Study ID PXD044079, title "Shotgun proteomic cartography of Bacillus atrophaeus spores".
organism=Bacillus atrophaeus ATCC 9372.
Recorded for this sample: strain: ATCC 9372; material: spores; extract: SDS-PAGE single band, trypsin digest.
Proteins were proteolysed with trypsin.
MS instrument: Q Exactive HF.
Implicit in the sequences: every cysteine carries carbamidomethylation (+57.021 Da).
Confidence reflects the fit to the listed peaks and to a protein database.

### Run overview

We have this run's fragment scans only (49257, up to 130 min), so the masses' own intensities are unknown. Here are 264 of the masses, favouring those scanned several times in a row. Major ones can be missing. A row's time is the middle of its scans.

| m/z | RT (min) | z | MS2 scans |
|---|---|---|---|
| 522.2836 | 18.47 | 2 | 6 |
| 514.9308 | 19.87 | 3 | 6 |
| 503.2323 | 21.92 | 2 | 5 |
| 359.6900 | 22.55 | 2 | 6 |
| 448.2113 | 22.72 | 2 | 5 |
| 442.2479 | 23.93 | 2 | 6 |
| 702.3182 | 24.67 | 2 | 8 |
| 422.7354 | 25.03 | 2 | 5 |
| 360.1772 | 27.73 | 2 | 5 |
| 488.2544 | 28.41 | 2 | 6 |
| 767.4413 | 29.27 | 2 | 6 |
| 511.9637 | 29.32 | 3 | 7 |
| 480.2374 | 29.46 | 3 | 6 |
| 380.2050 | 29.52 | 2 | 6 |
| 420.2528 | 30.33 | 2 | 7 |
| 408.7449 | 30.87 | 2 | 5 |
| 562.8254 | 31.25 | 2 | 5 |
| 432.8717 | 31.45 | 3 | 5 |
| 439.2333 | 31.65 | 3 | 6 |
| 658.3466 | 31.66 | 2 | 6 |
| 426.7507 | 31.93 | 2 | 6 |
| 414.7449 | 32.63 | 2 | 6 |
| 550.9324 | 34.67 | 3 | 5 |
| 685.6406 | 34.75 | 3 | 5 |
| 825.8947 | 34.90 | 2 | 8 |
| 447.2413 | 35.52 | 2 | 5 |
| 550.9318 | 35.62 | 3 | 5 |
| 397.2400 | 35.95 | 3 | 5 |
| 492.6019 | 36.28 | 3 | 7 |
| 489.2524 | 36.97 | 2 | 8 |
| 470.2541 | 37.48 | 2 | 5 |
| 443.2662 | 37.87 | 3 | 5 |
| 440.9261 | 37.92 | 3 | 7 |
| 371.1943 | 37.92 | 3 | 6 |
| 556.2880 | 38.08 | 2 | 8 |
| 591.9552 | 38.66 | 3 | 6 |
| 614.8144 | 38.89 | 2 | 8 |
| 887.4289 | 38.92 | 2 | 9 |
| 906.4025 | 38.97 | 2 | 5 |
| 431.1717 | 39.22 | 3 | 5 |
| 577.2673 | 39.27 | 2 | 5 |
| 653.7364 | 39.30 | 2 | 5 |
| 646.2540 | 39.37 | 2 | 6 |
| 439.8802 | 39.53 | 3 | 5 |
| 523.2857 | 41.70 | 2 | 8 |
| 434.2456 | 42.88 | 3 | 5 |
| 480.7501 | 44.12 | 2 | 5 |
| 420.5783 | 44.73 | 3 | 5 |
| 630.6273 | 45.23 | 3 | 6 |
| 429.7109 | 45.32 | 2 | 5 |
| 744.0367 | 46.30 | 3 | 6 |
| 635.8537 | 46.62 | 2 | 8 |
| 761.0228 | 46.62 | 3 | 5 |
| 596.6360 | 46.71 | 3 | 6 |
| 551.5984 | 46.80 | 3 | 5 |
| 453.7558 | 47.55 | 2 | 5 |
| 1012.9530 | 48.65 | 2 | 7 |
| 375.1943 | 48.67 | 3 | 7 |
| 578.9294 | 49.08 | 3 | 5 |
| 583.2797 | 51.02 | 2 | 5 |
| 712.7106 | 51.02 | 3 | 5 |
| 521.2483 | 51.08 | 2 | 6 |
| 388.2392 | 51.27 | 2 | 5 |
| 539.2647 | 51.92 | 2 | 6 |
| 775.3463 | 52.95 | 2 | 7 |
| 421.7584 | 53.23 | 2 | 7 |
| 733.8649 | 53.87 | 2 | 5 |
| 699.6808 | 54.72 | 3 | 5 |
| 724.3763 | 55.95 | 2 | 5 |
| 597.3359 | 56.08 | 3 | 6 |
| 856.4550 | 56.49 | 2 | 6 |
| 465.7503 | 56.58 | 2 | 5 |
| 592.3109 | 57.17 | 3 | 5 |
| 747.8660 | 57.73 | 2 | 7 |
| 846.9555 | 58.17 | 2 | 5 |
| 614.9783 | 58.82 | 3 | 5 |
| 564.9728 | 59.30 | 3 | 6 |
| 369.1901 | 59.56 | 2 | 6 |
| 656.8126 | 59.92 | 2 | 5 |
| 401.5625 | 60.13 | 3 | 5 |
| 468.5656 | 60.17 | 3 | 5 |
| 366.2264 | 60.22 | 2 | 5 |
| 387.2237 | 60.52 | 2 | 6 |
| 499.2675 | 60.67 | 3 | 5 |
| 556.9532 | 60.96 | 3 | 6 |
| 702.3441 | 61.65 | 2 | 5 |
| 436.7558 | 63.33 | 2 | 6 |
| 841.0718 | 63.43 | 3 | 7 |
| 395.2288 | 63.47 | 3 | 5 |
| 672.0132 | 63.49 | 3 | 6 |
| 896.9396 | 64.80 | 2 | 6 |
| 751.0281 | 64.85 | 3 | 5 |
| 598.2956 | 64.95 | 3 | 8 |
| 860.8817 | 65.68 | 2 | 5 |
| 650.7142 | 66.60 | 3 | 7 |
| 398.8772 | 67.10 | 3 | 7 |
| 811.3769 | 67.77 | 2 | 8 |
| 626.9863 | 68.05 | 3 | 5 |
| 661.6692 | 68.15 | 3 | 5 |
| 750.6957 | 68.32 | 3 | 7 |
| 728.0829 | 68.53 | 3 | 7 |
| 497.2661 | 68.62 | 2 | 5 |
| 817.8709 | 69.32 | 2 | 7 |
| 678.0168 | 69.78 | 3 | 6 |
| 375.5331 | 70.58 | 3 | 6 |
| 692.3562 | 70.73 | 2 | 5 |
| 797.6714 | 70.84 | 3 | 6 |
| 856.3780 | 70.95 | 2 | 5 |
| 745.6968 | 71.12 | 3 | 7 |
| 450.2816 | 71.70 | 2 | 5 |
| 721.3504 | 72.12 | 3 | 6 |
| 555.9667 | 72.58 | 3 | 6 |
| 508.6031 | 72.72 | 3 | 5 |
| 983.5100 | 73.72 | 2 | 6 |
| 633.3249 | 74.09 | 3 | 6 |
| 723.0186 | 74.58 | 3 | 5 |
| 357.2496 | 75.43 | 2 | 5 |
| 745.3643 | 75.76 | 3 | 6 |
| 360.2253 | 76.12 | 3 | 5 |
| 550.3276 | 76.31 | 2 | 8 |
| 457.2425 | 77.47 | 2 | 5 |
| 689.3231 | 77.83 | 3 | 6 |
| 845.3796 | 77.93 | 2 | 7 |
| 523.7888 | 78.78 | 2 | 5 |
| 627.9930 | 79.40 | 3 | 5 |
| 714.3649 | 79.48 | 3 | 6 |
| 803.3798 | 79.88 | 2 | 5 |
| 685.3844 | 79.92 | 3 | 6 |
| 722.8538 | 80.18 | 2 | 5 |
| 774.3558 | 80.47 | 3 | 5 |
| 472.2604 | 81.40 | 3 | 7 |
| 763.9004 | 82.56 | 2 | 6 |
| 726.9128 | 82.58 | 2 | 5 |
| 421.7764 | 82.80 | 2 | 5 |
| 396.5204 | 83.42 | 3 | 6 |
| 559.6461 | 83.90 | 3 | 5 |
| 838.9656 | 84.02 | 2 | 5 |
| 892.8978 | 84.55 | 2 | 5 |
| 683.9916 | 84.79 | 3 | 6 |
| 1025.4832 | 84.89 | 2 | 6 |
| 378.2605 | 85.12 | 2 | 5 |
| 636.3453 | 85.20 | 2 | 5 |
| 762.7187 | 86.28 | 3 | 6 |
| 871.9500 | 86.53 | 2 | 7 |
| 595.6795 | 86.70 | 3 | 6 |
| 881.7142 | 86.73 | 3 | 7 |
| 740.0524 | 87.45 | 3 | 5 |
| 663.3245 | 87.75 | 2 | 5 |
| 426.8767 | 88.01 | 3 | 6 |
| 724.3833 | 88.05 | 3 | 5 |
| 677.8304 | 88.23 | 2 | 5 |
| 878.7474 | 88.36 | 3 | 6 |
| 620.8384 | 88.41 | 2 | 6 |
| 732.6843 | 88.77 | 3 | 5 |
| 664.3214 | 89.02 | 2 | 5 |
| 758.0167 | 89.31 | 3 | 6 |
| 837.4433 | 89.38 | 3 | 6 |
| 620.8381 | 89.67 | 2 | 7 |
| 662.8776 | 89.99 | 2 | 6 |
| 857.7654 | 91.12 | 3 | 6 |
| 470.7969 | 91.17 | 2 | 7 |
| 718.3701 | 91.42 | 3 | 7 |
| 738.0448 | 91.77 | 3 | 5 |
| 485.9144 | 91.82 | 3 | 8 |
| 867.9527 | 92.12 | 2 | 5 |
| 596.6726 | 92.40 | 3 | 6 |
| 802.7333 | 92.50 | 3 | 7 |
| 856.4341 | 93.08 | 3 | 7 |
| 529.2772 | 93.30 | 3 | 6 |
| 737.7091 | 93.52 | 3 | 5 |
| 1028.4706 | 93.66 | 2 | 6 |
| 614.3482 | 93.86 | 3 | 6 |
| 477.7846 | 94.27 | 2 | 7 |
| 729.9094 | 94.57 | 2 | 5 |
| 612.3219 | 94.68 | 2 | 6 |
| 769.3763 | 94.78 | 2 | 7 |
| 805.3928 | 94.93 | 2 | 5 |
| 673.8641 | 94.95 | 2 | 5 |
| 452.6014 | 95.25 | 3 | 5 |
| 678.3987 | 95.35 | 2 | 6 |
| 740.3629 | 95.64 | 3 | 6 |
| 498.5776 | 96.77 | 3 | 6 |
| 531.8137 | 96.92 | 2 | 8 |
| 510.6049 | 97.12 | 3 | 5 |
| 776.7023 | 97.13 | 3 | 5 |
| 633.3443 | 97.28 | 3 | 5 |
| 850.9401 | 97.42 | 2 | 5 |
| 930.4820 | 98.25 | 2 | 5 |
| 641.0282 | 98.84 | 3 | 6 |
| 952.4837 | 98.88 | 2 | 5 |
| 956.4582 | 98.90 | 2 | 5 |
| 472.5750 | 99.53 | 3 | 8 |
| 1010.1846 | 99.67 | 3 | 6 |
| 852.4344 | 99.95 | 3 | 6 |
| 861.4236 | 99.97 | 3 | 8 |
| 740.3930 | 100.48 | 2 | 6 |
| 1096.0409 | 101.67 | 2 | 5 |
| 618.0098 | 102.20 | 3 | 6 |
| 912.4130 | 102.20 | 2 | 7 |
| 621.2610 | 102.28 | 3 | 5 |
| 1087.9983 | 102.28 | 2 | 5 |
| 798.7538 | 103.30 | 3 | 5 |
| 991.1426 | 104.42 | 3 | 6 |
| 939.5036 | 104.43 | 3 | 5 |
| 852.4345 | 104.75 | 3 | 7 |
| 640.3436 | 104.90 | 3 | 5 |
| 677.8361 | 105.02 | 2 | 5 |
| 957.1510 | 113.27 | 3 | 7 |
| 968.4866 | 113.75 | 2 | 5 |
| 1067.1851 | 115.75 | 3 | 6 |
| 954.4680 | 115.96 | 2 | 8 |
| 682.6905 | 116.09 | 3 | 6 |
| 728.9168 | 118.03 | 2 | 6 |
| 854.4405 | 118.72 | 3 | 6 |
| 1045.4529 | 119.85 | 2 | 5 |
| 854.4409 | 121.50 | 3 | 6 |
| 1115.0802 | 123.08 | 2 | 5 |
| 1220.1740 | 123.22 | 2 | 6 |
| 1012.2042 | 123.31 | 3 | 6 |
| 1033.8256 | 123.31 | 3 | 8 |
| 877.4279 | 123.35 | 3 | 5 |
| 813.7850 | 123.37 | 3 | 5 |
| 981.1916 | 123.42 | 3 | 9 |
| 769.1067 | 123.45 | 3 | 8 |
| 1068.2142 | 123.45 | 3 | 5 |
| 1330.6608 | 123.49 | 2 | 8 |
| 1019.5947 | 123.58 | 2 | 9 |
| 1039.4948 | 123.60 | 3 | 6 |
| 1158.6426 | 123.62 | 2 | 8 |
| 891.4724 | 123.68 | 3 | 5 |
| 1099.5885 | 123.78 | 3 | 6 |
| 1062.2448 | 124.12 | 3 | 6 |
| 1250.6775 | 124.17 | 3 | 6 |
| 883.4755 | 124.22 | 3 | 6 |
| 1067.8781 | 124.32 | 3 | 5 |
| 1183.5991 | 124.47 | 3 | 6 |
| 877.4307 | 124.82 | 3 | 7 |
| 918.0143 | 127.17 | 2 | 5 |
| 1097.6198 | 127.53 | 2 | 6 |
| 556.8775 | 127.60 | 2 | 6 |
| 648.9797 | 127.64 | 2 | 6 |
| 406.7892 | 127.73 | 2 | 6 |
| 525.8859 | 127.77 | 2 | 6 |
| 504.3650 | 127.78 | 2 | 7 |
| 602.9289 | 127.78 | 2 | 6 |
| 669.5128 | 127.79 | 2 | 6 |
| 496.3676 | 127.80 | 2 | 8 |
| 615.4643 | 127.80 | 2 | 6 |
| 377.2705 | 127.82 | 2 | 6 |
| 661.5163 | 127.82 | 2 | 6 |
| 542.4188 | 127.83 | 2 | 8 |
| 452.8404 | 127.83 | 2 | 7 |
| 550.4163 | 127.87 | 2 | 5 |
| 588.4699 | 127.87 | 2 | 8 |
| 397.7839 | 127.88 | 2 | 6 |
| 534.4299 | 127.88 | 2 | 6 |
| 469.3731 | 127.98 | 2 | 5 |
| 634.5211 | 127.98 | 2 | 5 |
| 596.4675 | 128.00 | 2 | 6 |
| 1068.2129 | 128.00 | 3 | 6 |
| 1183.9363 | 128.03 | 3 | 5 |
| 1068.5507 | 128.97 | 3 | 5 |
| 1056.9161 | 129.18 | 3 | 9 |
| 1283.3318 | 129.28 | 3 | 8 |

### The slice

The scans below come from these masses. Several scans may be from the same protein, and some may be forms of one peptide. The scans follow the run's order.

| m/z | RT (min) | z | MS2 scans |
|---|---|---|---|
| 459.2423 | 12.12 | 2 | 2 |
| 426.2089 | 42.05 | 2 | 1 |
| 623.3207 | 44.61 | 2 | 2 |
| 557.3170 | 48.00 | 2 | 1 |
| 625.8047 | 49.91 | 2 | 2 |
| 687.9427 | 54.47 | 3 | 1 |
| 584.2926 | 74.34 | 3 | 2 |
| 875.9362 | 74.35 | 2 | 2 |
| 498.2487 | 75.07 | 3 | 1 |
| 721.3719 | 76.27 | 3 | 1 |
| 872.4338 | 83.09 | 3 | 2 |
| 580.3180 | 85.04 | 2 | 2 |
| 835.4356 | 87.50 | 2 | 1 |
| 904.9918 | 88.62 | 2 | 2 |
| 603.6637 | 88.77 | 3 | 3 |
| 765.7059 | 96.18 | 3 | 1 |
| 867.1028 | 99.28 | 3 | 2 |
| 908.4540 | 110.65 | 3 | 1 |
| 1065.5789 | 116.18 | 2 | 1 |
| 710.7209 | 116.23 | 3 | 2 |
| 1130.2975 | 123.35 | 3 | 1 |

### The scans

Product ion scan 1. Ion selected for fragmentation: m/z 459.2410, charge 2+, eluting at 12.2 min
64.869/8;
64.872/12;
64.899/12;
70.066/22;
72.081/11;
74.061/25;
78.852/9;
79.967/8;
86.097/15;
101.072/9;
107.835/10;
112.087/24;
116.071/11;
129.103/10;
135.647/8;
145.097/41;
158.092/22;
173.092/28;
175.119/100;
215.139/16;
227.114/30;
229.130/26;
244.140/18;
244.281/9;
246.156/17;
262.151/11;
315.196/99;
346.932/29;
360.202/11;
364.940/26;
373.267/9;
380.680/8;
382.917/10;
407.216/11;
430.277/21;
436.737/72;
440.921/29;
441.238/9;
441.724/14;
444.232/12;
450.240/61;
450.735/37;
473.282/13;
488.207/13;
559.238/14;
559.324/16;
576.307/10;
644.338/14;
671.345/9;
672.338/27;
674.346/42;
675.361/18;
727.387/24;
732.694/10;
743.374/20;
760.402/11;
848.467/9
Likeliest peptide: SRDEAIAR
Confidence in the match: 90%
From: Biotin carboxylase (BATR1942_10485, A0ABN3ZAQ7)
Matched peaks:
ion	m/z
immonium L/I	86.097
immonium R-NH3	112.087
y1-NH3	158.092
y1	175.119
b2-NH3	227.114
y2-NH3	229.130
b2	244.140
y2	246.156
y7-NH3++	407.216
y4	430.277
precursor-H2O++	450.240
precursor-NH3++	450.735
b4	488.207
b5	559.238
y5	559.324
a6	644.338
b6	672.338
y6	674.346
b7	743.374

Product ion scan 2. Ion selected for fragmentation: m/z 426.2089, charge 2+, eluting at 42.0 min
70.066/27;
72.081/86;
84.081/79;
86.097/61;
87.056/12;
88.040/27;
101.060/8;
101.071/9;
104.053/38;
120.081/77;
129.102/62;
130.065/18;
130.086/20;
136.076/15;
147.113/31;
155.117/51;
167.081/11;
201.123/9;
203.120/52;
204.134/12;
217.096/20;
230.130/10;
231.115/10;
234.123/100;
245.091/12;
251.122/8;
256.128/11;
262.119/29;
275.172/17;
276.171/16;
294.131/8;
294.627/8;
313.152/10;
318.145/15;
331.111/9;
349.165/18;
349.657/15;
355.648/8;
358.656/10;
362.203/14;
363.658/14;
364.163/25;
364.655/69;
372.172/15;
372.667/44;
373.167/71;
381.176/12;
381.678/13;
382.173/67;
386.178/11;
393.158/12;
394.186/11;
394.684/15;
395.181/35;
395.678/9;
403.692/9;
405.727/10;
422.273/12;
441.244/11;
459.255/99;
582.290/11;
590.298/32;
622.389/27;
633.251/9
Likeliest peptide: NFMPSAGK
Confidence in the match: 99%
From: Biotin carboxylase (BATR1942_10485, A0ABN3ZAQ7)
Matched peaks:
ion	m/z
immonium P	70.066
immonium K-NH3	84.081
a1	87.056
immonium M	104.053
immonium F	120.081
y1-H2O	129.102
y1-NH3	130.086
y1	147.113
y2	204.134
y5++	230.130
a2	234.123
b2-NH3	245.091
int PSA	256.128
b2	262.119
y3	275.172
int PSAG	313.152
y4	362.203
b3	393.158
y5-H2O	441.244
y5	459.255
y6	590.298

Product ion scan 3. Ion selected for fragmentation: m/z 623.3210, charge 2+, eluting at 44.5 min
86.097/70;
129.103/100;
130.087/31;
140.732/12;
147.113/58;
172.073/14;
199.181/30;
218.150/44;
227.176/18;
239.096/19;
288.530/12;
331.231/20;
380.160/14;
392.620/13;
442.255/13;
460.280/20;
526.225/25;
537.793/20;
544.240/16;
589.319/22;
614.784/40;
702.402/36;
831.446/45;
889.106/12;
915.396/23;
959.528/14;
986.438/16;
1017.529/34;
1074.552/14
Likeliest peptide: GNDKELEELAK
Confidence in the match: 99%
From: Menaquinol:cytochrome c reductase cytochrome c subunit (BATR1942_09140, A0ABM5LYE8)
Matched peaks:
ion	m/z
immonium L/I	86.097
y1-H2O	129.103
y1-NH3	130.087
y1	147.113
b2	172.073
y2	218.150
y3	331.231
y4	460.280
b5-H2O	526.225
y9++	537.793
b5	544.240
y5	589.319
y6	702.402
y7	831.446
b8	915.396
y8	959.528
y9	1074.552

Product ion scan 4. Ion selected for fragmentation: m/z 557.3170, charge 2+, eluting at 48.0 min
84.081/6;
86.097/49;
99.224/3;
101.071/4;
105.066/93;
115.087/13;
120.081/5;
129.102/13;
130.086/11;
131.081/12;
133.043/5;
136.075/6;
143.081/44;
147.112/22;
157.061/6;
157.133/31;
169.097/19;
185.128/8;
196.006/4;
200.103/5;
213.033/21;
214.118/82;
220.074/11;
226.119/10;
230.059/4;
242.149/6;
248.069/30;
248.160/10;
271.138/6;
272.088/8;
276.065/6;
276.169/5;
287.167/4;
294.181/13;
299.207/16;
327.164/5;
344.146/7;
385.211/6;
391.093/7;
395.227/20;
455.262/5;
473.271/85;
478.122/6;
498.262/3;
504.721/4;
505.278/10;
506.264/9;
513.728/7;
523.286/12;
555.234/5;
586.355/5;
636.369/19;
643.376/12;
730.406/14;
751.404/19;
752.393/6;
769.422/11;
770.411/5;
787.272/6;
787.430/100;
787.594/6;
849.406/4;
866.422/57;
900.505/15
Likeliest peptide: AAAIGSGLPQTK
Confidence in the match: 99%
From: ADP-dependent (S)-NAD(P)H-hydrate dehydratase (nnrD, A0ABM5M2P8)
Matched peaks:
ion	m/z
immonium K-NH3	84.081
immonium L/I	86.097
immonium Q	101.071
a2	115.087
y1-H2O	129.102
y1-NH3	130.086
b2	143.081
y1	147.112
int AI-CO	157.133
int AI	185.128
b3	214.118
int PQ	226.119
int AIG	242.149
y2	248.160
int PQT	327.164
y8-H2O++	385.211
y4-H2O	455.262
y4	473.271
y5	586.355
y6	643.376
y7	730.406
y8-H2O	769.422
y8	787.430
Further peaks fit a co-eluting peptide: SCDDIQTFK/2 at m/z 557.25, with b2 248.069, y2 294.181, y3 395.227, b4 478.122, y4 523.286, y5 636.369, y7 866.422

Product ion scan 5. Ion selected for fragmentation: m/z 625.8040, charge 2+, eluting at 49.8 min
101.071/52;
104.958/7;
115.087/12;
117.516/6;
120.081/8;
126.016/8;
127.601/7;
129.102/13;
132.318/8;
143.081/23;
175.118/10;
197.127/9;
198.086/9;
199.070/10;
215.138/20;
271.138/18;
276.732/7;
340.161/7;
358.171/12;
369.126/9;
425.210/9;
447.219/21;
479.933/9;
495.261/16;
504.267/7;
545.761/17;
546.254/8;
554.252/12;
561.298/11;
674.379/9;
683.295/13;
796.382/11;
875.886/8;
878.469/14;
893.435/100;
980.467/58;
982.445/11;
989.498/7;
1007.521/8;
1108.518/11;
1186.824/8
Likeliest peptide: AAQSPLEESYR
Confidence in the match: 99%
From: ADP-dependent (S)-NAD(P)H-hydrate dehydratase (nnrD, A0ABM5M2P8)
Matched peaks:
ion	m/z
immonium Q	101.071
a2	115.087
b2	143.081
y1	175.118
b3	271.138
b4-H2O	340.161
b4	358.171
y3	425.210
y7++	447.219
y9-H2O++	545.761
y9-NH3++	546.254
y4	554.252
y5	683.295
y6	796.382
y7	893.435
y8	980.467
y9	1108.518

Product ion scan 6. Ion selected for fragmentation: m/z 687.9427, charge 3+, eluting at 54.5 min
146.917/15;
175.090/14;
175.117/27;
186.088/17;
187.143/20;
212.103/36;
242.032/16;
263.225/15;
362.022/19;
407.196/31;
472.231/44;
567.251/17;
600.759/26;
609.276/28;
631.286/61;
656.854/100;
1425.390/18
Likeliest peptide: no reliable match

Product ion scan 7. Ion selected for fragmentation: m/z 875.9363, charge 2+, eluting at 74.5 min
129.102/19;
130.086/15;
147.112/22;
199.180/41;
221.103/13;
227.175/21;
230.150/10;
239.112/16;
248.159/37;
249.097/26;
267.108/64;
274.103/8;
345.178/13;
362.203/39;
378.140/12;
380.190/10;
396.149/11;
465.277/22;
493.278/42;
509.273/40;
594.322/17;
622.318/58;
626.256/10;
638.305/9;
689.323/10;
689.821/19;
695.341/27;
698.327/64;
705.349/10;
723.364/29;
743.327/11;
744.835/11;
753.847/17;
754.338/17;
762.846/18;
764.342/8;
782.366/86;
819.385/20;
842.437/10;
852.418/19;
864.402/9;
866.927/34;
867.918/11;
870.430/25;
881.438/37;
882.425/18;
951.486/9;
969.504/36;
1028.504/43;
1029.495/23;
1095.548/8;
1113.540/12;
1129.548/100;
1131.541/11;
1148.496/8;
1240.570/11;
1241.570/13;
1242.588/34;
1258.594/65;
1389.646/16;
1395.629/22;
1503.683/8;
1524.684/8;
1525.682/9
Likeliest peptide: LLEHETFVSGEFNTK
Confidence in the match: 99%
From: Biotin carboxylase (BATR1942_10485, A0ABN3ZAQ7)
Matched peaks:
ion	m/z
y1-H2O	129.102
y1-NH3	130.086
y1	147.112
a2	199.180
b2	227.175
y2-H2O	230.150
int EH-CO	239.112
y2	248.159
int EH-H2O	249.097
int EH	267.108
int SGE	274.103
y3-NH3	345.178
y3	362.203
int EHE-H2O	378.140
int LEH	380.190
int EHE	396.149
a4	465.277
b4	493.278
y4	509.273
a5	594.322
b5	622.318
y5	638.305
y12-H2O++	689.323
y12-NH3++	689.821
y6	695.341
y12++	698.327
b6-H2O	705.349
b6	723.364
y13-H2O++	753.847
y13-NH3++	754.338
y13++	762.846
y7-H2O	764.342
y7	782.366
y14++	819.385
a7	842.437
b7-H2O	852.418
y8-NH3	864.402
precursor-H2O++	866.927
b7	870.430
y8	881.438
b8-H2O	951.486
b8	969.504
y9	1028.504
b10-H2O	1095.548
b10	1113.540
y10	1129.548
y11-H2O	1240.570
y11-NH3	1241.570
b11	1242.588
y11	1258.594
b12	1389.646
y12	1395.629
b13	1503.683
y13	1524.684
y13 13C	1525.682

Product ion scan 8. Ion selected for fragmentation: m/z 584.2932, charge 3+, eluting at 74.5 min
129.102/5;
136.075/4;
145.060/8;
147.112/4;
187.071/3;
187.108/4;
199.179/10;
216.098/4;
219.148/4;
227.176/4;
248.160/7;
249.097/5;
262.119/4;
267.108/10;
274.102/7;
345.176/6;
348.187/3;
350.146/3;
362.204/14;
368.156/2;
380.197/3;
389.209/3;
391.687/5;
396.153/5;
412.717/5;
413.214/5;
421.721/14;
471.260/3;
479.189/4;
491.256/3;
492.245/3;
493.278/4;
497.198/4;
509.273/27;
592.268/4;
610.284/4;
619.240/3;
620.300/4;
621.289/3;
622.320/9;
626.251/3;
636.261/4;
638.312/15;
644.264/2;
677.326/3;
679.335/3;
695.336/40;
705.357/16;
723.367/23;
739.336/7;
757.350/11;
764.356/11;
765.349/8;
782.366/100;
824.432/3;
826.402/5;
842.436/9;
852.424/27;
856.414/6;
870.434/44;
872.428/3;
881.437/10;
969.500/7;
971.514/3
Same neutral mass as scan 7, in a different charge state and at about the same time. Recurring here: that scan's y1, y2, y3, y4, y5, y6, y7 and y8.
Likeliest peptide: LLEHETFVSGEFNTK
Confidence in the match: 99%
From: Biotin carboxylase (BATR1942_10485, A0ABN3ZAQ7)
Matched peaks:
ion	m/z
y1-H2O	129.102
int SG	145.060
y1	147.112
int GE	187.071
int VS	187.108
a2	199.179
int NT	216.098
b2	227.176
y2	248.160
int EH-H2O	249.097
int FN	262.119
int EH	267.108
int SGE	274.102
y3-NH3	345.176
int HET-H2O	350.146
y3	362.204
int HET	368.156
y7++	391.687
int EHE	396.153
y4-H2O	491.256
y4-NH3	492.245
b4	493.278
int EHET	497.198
y4	509.273
y5-H2O	620.300
y5-NH3	621.289
b5	622.320
y5	638.312
y6-H2O	677.326
y6	695.336
b6-H2O	705.357
b6	723.367
y7-H2O	764.356
y7-NH3	765.349
y7	782.366
a7	842.436
b7-H2O	852.424
b7	870.434
y8	881.437
b8	969.500

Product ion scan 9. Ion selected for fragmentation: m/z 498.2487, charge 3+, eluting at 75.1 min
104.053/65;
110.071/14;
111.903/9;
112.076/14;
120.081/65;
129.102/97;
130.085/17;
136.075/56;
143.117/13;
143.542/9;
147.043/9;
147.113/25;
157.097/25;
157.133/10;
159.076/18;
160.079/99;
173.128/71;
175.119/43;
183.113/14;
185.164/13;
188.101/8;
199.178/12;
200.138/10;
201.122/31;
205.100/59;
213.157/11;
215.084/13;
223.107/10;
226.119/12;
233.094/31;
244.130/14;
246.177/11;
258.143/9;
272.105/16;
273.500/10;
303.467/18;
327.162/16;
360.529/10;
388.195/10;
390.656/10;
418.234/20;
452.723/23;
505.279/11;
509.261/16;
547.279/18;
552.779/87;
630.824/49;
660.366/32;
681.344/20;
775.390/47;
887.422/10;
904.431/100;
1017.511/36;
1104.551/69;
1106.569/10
Likeliest peptide: MTGVSIEDLEKDR
Confidence in the match: 99%
From: ADP-dependent (S)-NAD(P)H-hydrate dehydratase (nnrD, A0ABM5M2P8)
Matched peaks:
ion	m/z
immonium M	104.053
int GV-CO	129.102
int GV	157.097
int TG	159.076
int SI-CO	173.128
y1	175.119
int SI-H2O	183.113
int SI	201.122
a2	205.100
b2-H2O	215.084
b2	233.094
int KD	244.130
int EK	258.143
b3-H2O	272.105
y6++	388.195
y3	418.234
y7++	452.723
y8++	509.261
y4	547.279
y9++	552.779
y11++	630.824
y5	660.366
y12++	681.344
y6	775.390
y7-NH3	887.422
y7	904.431
y8	1017.511
y9	1104.551

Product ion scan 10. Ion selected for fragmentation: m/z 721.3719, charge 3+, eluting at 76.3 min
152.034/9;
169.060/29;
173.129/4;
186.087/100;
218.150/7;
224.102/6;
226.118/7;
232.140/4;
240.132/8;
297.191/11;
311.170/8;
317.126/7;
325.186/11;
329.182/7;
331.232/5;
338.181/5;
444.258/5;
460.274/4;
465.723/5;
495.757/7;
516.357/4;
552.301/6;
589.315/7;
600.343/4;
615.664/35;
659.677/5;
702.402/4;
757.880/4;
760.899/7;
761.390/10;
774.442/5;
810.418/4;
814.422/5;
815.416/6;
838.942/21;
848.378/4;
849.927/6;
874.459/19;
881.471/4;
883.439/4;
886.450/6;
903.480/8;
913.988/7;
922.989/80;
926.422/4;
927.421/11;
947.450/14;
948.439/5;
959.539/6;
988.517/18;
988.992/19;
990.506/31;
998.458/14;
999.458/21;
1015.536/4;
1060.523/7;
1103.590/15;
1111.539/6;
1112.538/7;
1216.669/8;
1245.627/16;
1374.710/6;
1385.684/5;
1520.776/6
Likeliest peptide: GQMPAGVFKGNDKELEELAK selected as M+1
Confidence in the match: 99%
From: Menaquinol:cytochrome c reductase cytochrome c subunit (BATR1942_09140, A0ABM5LYE8)
Matched peaks:
ion	m/z
b2-NH3	169.060
b2	186.087
y2	218.150
int PAG	226.118
b3	317.126
int PAGV	325.186
y3	331.232
y4	460.274
y5	589.315
y17+++	615.664
y6	702.402
y13++	760.899
y7-NH3	814.422
y15++	838.942
y16++	874.459
y17-H2O++	913.988
y17++	922.989
y8	959.539
y18++	988.517
y11	1245.627
y13	1520.776

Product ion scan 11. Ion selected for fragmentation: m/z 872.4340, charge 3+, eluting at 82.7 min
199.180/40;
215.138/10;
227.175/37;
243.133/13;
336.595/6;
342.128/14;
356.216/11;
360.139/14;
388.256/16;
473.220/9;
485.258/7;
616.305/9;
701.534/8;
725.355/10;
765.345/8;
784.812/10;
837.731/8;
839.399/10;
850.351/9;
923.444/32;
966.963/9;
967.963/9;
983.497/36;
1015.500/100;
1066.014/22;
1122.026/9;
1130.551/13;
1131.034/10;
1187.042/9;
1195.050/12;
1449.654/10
Likeliest peptide: LLEETPSPALDSEIREQM[Oxidation]GDAAVK
Confidence in the match: 90%
From: Biotin carboxylase (BATR1942_10485, A0ABN3ZAQ7)
Matched peaks:
ion	m/z
a2	199.180
int LE-CO	215.138
b2	227.175
int LE	243.133
int EET-H2O	342.128
b3	356.216
int EET	360.139
y4	388.256
int LEET	473.220
b4	485.258
y13++	725.355
y15++	839.399
y17++	923.444
y18++	966.963
y19-CH4SO++	983.497
y19++	1015.500
y20++	1066.014
y21-NH3++	1122.026
y21++	1130.551
y22++	1195.050

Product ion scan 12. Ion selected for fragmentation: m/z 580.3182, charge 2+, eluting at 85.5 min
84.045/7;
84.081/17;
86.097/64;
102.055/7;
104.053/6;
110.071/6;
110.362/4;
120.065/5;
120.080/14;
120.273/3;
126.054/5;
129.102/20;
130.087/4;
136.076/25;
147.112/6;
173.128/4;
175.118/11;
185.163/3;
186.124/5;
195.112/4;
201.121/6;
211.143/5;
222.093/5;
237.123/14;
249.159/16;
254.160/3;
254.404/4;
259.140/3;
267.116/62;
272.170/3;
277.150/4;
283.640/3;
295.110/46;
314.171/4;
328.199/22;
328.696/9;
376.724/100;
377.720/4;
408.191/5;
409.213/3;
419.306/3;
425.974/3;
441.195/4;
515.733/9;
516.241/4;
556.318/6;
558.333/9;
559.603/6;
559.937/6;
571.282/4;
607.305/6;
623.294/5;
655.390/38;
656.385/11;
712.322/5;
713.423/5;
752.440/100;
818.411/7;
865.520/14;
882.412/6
Likeliest peptide: MYLPPGGLGVR
Confidence in the match: 99%
From: Biotin carboxylase (BATR1942_10485, A0ABN3ZAQ7)
Matched peaks:
ion	m/z
immonium L/I	86.097
immonium M	104.053
immonium Y	136.076
y1	175.118
int PP	195.112
int LP	211.143
a2	267.116
b2	295.110
y7++	328.199
y8++	376.724
b3	408.191
y6	558.333
y7	655.390
y8	752.440
y9	865.520

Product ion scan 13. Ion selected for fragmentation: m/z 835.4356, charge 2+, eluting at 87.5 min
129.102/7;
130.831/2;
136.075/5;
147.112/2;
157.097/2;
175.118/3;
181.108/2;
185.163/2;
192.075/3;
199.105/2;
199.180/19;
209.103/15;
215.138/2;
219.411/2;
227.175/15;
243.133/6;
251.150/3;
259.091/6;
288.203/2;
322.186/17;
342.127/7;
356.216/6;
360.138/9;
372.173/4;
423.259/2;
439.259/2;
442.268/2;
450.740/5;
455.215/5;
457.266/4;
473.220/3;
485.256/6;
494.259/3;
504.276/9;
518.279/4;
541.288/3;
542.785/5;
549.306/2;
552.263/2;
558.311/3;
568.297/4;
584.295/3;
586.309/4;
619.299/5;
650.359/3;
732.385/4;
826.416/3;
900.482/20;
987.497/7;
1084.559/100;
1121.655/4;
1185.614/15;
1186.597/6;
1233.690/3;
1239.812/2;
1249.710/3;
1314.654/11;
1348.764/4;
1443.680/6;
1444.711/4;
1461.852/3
Against scan 11, this peptide measures about 945.42 Da lighter. Recurring here: that scan's b2, b3 and b4. Moved by the same mass, divided by the ion's charge: scan 11's y17++ to 450.740 (y8++ here), y18++ to 494.259 (y9++ here), y19++ to 542.785 (y10++ here).
Likeliest peptide: LLEETPSPALDSEIR
Confidence in the match: 99%
From: Biotin carboxylase (BATR1942_10485, A0ABN3ZAQ7)
Matched peaks:
ion	m/z
y1	175.118
int TP	199.105
a2	199.180
int LE-CO	215.138
b2	227.175
int LE	243.133
int EE	259.091
y2	288.203
int EET-H2O	342.127
b3	356.216
int EET	360.138
int LEE	372.173
y8++	450.740
a4	457.266
int LEET	473.220
b4	485.256
y9++	494.259
y4	504.276
y10++	542.785
a5	558.311
b5-H2O	568.297
y11-H2O++	584.295
b5	586.309
y5	619.299
y6	732.385
precursor-H2O++	826.416
y8	900.482
y9	987.497
y10	1084.559
y11	1185.614
y12	1314.654
y13	1443.680

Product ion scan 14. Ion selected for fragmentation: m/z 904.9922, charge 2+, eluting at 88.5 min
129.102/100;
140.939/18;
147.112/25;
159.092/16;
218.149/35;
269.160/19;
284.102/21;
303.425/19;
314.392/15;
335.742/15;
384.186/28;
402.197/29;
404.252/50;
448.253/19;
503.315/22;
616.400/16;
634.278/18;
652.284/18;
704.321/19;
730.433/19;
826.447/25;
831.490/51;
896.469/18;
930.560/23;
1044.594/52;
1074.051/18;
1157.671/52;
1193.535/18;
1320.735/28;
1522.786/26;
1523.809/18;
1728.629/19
Likeliest peptide: ASKDSYLNVTNIVSVAK
Confidence in the match: 99%
From: Biotin carboxylase (BATR1942_10485, A0ABN3ZAQ7)
Matched peaks:
ion	m/z
y1-H2O	129.102
y1	147.112
y2	218.149
b3-H2O	269.160
b4-H2O	384.186
b4	402.197
y4	404.252
y5	503.315
y6	616.400
b6-H2O	634.278
b6	652.284
y7	730.433
y8	831.490
precursor-NH3++	896.469
y9	930.560
y10	1044.594
y11	1157.671
y12	1320.735
y14	1522.786

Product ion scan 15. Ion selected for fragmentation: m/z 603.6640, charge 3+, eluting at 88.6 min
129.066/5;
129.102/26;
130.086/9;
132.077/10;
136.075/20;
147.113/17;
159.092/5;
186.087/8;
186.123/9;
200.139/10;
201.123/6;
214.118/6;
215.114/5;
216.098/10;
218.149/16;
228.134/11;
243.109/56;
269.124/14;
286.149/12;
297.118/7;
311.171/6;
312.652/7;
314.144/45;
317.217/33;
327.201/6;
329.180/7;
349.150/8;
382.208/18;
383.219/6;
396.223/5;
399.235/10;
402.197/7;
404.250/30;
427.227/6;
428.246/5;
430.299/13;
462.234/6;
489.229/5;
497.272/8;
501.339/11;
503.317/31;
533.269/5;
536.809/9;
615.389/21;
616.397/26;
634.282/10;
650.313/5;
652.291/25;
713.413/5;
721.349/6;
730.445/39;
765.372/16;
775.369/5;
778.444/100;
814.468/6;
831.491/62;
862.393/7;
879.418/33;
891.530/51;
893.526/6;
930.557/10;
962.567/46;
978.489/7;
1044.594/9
Same neutral mass as scan 14, at another charge and at about the same time. Recurring here: scan 14's y2, y4, y5, y6, y7, y8, y9 and y10.
Likeliest peptide: ASKDSYLNVTNIVSVAK
Confidence in the match: 99%
From: Biotin carboxylase (BATR1942_10485, A0ABN3ZAQ7)
Matched peaks:
ion	m/z
y1-H2O	129.102
y1-NH3	130.086
immonium Y	136.075
y1	147.113
int NV-CO	186.123
y2-H2O	200.139
y2-NH3	201.123
int NV	214.118
int TN	216.098
y2	218.149
int LN	228.134
int TNI-H2O	311.171
y3	317.217
int LNV	327.201
int TNI	329.180
b4	402.197
y4	404.250
b5	489.229
y5	503.317
y6	616.397
b6-H2O	634.282
b6	652.291
y7-NH3	713.413
y7	730.445
b7	765.372
y8-NH3	814.468
y8	831.491
b8-NH3	862.393
b8	879.418
y9	930.557
b9	978.489
y10	1044.594
Further peaks fit a co-eluting peptide: GGQAIYNALGLK/2 at m/z 602.84, with b3 243.109, b4 314.144, b5 427.227, y4 430.299, y5 501.339, b8 775.369, y7 778.444, y8 891.530, y9 962.567

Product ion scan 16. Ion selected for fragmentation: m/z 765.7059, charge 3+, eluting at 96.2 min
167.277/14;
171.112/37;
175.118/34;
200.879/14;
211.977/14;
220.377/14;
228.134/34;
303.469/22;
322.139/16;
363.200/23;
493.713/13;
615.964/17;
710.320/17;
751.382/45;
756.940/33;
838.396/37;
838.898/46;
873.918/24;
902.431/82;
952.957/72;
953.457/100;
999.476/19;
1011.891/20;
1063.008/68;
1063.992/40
Likeliest peptide: AVGYTGAGTVEFIYDYREQR
Confidence in the match: 90%
From: Biotin carboxylase (BATR1942_10485, A0ABN3ZAQ7)
Matched peaks:
ion	m/z
b2	171.112
y1	175.118
b3	228.134
int GYT	322.139
y5	751.382
y13++	838.396
y13++ 13C	838.898
y14++	873.918
y15++	902.431
y16++	952.957
y16++ 13C	953.457
y18++	1063.008

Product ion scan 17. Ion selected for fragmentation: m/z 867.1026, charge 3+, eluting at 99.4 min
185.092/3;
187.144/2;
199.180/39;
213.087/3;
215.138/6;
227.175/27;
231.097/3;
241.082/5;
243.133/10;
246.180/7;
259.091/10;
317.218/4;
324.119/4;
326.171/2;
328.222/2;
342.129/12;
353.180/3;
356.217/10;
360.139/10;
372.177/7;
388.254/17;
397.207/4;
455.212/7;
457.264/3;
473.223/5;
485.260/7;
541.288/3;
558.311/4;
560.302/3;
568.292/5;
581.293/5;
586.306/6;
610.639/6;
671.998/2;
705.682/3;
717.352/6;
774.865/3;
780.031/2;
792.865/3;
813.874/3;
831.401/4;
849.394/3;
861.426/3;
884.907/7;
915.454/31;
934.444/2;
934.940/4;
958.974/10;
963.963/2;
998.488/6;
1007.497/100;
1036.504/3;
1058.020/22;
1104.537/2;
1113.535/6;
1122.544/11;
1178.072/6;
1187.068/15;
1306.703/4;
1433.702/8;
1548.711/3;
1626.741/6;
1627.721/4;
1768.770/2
Against scan 11, this peptide measures about 15.99 Da lighter. Shared peaks include that scan's b2, b3, b4 and y4. Shifted by that mass, divided by the ion's charge: scan 11's y13++ to 717.352, y17++ to 915.454, y18++ to 958.974, y19++ to 1007.497, y20++ to 1058.020.
Likeliest peptide: LLEETPSPALDSEIREQMGDAAVK
Confidence in the match: 99%
From: Biotin carboxylase (BATR1942_10485, A0ABN3ZAQ7)
Matched peaks:
ion	m/z
int PS	185.092
a2	199.180
int ET-H2O	213.087
int LE-CO	215.138
b2	227.175
int ET	231.097
int EE-H2O	241.082
int LE	243.133
y2	246.180
int EE	259.091
y3	317.218
a3	328.222
int EET-H2O	342.129
int PSPA	353.180
b3	356.217
int EET	360.139
int LEE	372.177
y4	388.254
int PALD	397.207
a4	457.264
int LEET	473.223
b4	485.260
a5	558.311
y6	560.302
b5-H2O	568.292
int PSPALD	581.293
b5	586.306
y13++	717.352
y14++	774.865
precursor-NH3+++	861.426
y17++	915.454
y18++	958.974
y19-H2O++	998.488
y19++	1007.497
y20++	1058.020
y10	1104.537
y21-H2O++	1113.535
y21++	1122.544
y22++	1187.068
y13	1433.702

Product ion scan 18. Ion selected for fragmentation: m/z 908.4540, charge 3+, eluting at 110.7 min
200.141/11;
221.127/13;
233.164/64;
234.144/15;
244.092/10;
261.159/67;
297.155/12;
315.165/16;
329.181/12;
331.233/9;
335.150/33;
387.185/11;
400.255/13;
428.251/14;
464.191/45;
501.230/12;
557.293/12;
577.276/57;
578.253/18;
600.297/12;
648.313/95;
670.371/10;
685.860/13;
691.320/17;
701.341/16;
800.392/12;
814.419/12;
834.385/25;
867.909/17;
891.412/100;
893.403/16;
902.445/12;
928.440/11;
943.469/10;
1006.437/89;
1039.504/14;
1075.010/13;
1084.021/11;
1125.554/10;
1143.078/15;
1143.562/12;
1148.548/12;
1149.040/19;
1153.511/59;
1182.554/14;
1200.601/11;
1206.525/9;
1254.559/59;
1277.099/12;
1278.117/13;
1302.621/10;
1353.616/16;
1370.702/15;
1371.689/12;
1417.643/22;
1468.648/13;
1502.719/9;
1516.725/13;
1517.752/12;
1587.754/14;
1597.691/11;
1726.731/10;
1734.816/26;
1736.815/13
Likeliest peptide: VASGIELSLKQEDVTFDGWAIECR
Confidence in the match: 99%
From: Biotin carboxylase (BATR1942_10485, A0ABN3ZAQ7)
Matched peaks:
ion	m/z
b4-H2O	297.155
b4	315.165
int ASGI	329.181
y2	335.150
int SGIE	387.185
a5	400.255
b5	428.251
y3	464.191
int KQED	501.230
b6	557.293
y4	577.276
y5	648.313
b7	670.371
b13++	685.860
y6	834.385
y7	891.412
precursor-H2O+++	902.445
y8	1006.437
y18-H2O++	1075.010
y18++	1084.021
y19++	1148.548
y19++ 13C	1149.040
y9	1153.511
y10	1254.559
y22++	1277.099
y11	1353.616
b13	1370.702
y12	1468.648
y13	1597.691

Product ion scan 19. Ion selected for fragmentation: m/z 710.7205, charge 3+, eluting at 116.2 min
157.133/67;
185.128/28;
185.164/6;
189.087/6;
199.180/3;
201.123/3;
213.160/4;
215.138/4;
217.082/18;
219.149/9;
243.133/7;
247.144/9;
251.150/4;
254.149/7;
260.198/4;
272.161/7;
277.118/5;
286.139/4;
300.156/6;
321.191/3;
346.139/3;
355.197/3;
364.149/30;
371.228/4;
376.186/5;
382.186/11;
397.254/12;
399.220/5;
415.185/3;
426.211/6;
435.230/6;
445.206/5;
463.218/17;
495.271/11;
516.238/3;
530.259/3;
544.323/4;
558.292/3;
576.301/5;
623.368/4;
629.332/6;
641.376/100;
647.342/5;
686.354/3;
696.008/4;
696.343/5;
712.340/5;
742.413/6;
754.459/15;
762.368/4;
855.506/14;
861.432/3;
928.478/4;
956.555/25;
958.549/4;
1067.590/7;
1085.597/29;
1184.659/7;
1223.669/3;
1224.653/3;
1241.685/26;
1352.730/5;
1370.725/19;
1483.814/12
Likeliest peptide: ALSEFVIEGVETTIPFHLK
Confidence in the match: 99%
From: Biotin carboxylase (BATR1942_10485, A0ABN3ZAQ7)
Matched peaks:
ion	m/z
a2	157.133
b2	185.128
int VI-CO	185.164
int SE-CO	189.087
int LS	201.123
int VI	213.160
int TI	215.138
int SE	217.082
int FV-CO	219.149
int IE	243.133
int FV	247.144
int HL	251.150
b3-H2O	254.149
y2	260.198
b3	272.161
int EF	277.118
int EGV	286.139
int IEG	300.156
y5++	321.191
int SEF-H2O	346.139
int SEF	364.149
int EFV	376.186
int PFH	382.186
y3	397.254
int VIEG	399.220
int EGVE	415.185
int SEFV	463.218
int IPFH	495.271
b5-H2O	530.259
y4	544.323
b6-H2O	629.332
y5	641.376
b6	647.342
y13++	742.413
y6	754.459
y7	855.506
b9-H2O	928.478
y8	956.555
y9-H2O	1067.590
y9	1085.597
y10	1184.659
y11-H2O	1223.669
y11-NH3	1224.653
y11	1241.685
y12-H2O	1352.730
y12	1370.725
y13	1483.814

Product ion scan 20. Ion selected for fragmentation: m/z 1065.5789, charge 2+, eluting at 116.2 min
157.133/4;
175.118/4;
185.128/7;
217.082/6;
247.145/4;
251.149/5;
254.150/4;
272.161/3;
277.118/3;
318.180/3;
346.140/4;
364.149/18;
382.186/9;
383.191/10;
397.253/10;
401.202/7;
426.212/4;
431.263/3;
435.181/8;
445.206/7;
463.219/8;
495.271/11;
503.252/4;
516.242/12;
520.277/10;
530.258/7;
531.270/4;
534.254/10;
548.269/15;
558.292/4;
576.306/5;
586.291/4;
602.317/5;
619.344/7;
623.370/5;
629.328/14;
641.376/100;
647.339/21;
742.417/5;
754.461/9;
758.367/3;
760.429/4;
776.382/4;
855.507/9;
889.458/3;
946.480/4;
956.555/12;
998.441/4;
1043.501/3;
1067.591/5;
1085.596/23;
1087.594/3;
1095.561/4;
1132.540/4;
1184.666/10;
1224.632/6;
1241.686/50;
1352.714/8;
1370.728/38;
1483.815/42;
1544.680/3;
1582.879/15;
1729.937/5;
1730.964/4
Same neutral mass as scan 19, at another charge and at about the same time. Shared peaks include scan 19's y7, y8, y9, y10, y11, y12, y13 and y13++.
Likeliest peptide: ALSEFVIEGVETTIPFHLK
Confidence in the match: 99%
From: Biotin carboxylase (BATR1942_10485, A0ABN3ZAQ7)
Matched peaks:
ion	m/z
a2	157.133
b2	185.128
int SE	217.082
int FV	247.145
int HL	251.149
b3-H2O	254.150
b3	272.161
int EF	277.118
int SEF-H2O	346.140
int SEF	364.149
int PFH	382.186
b4-H2O	383.191
y3	397.253
b4	401.202
int SEFV	463.219
int IPFH	495.271
a5	520.277
b5-H2O	530.258
b5	548.269
a6	619.344
b6-H2O	629.328
y5	641.376
b6	647.339
y13++	742.417
y6	754.461
b7	760.429
y7	855.507
b8	889.458
b9	946.480
y8	956.555
y9-H2O	1067.591
y9	1085.596
y10	1184.666
y11	1241.686
y12-H2O	1352.714
y12	1370.728
y13	1483.815
y14	1582.879
y15	1729.937

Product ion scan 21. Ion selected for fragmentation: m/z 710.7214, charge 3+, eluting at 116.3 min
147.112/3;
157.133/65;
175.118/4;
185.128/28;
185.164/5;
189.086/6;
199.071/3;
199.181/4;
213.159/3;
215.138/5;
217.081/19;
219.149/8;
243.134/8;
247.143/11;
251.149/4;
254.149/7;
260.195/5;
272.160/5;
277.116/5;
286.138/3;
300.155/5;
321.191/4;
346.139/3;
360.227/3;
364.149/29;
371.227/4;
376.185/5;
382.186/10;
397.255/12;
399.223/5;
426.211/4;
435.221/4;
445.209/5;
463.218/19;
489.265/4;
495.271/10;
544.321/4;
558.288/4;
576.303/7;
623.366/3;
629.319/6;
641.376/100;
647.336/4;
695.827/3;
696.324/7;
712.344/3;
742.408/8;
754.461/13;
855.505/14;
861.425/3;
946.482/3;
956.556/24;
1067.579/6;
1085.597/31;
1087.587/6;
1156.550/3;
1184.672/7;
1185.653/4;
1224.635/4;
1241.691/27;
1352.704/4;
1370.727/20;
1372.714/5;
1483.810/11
The same neutral mass as scan 20, in a different charge state and at about the same time. Recurring here: that scan's y7, y8, y9, y10, y11, y12, y13 and y13++.
Likeliest peptide: ALSEFVIEGVETTIPFHLK
Confidence in the match: 99%
From: Biotin carboxylase (BATR1942_10485, A0ABN3ZAQ7)
Matched peaks:
ion	m/z
y1	147.112
a2	157.133
b2	185.128
int VI-CO	185.164
int SE-CO	189.086
int SE-H2O	199.071
int VI	213.159
int TI	215.138
int SE	217.081
int FV-CO	219.149
int IE	243.134
int FV	247.143
int HL	251.149
b3-H2O	254.149
y2	260.195
b3	272.160
int EF	277.116
int EGV	286.138
int IEG	300.155
y5++	321.191
int SEF-H2O	346.139
int FVI	360.227
int SEF	364.149
int EFV	376.185
int PFH	382.186
y3	397.255
int VIEG	399.223
int SEFV	463.218
int IPFH	495.271
y4	544.321
b6-H2O	629.319
y5	641.376
b6	647.336
y13++	742.408
y6	754.461
y7	855.505
b9	946.482
y8	956.556
y9-H2O	1067.579
y9	1085.597
y10	1184.672
y11	1241.691
y12-H2O	1352.704
y12	1370.727
y13	1483.810

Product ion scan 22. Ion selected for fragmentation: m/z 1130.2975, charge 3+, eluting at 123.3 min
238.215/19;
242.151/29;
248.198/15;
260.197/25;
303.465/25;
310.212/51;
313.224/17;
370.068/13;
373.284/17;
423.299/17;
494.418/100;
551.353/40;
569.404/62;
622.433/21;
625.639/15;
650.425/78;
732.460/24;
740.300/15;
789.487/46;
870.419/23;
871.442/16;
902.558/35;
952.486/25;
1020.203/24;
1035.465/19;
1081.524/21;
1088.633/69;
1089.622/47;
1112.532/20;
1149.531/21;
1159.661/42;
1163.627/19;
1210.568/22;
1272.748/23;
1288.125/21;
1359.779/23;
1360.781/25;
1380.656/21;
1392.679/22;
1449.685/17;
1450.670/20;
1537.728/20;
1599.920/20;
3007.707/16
Likeliest peptide: LAGVPIVPGSQGIINNAEEAVSLAGEIGYPVIIK
Confidence in the match: 90%
From: Biotin carboxylase (BATR1942_10485, A0ABN3ZAQ7)
Matched peaks:
ion	m/z
b3	242.151
y2	260.197
int VPI	310.212
y3	373.284
int PVII	423.299
b6	551.353
y5	569.404
b7	650.425
y6	732.460
y7	789.487
y8	902.558
y10	1088.633
y11	1159.661
y12	1272.748
y13	1359.779
y13 13C	1360.781

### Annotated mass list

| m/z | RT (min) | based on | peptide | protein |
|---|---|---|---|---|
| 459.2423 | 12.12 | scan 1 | SRDEAIAR | Biotin carboxylase (A0ABN3ZAQ7) |
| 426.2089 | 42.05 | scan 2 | NFMPSAGK | Biotin carboxylase (A0ABN3ZAQ7) |
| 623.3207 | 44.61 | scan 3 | GNDKELEELAK | Menaquinol:cytochrome c reductase cytochrome c subunit (A0ABM5LYE8) |
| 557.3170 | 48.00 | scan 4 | AAAIGSGLPQTK | nnrD |
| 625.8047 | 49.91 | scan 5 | AAQSPLEESYR | nnrD |
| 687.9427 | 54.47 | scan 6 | unlabelled | - |
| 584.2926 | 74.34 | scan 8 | LLEHETFVSGEFNTK | Biotin carboxylase (A0ABN3ZAQ7) |
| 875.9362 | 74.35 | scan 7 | LLEHETFVSGEFNTK | Biotin carboxylase (A0ABN3ZAQ7) |
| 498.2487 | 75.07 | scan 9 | MTGVSIEDLEKDR | nnrD |
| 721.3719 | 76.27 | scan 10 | GQMPAGVFKGNDKELEELAK selected as M+1 | Menaquinol:cytochrome c reductase cytochrome c subunit (A0ABM5LYE8) |
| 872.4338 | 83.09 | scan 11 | LLEETPSPALDSEIREQM[Oxidation]GDAAVK | Biotin carboxylase (A0ABN3ZAQ7) |
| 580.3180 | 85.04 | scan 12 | MYLPPGGLGVR | Biotin carboxylase (A0ABN3ZAQ7) |
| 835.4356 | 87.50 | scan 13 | LLEETPSPALDSEIR | Biotin carboxylase (A0ABN3ZAQ7) |
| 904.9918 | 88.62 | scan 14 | ASKDSYLNVTNIVSVAK | Biotin carboxylase (A0ABN3ZAQ7) |
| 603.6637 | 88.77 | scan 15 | ASKDSYLNVTNIVSVAK | Biotin carboxylase (A0ABN3ZAQ7) |
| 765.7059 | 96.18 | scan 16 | AVGYTGAGTVEFIYDYREQR | Biotin carboxylase (A0ABN3ZAQ7) |
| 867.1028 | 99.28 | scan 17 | LLEETPSPALDSEIREQMGDAAVK | Biotin carboxylase (A0ABN3ZAQ7) |
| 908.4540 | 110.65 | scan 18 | VASGIELSLKQEDVTFDGWAIECR | Biotin carboxylase (A0ABN3ZAQ7) |
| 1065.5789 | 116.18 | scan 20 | ALSEFVIEGVETTIPFHLK | Biotin carboxylase (A0ABN3ZAQ7) |
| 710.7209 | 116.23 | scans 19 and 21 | ALSEFVIEGVETTIPFHLK | Biotin carboxylase (A0ABN3ZAQ7) |
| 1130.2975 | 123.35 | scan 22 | LAGVPIVPGSQGIINNAEEAVSLAGEIGYPVIIK | Biotin carboxylase (A0ABN3ZAQ7) |

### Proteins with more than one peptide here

- Scans 1, 2, 7, 8, 11, 12, 13, 14, 15, 16, 17, 18, 19, 20, 21 and 22: 11 peptides of Biotin carboxylase (BATR1942_10485, A0ABN3ZAQ7). These scans cover residues 55-71, 125-158, 238-261, 265-284, 316-339, 348-355, 358-368, 396-403 and 407-440 of its 450 residues.
- Scans 3 and 10: 2 peptides of Menaquinol:cytochrome c reductase cytochrome c subunit (BATR1942_09140, A0ABM5LYE8). These scans cover residues 228-247 of its 255 residues.
- Scans 4, 5 and 9: 3 peptides of ADP-dependent (S)-NAD(P)H-hydrate dehydratase (nnrD, A0ABM5M2P8). These scans cover residues 91-113 and 160-172 of its 280 residues.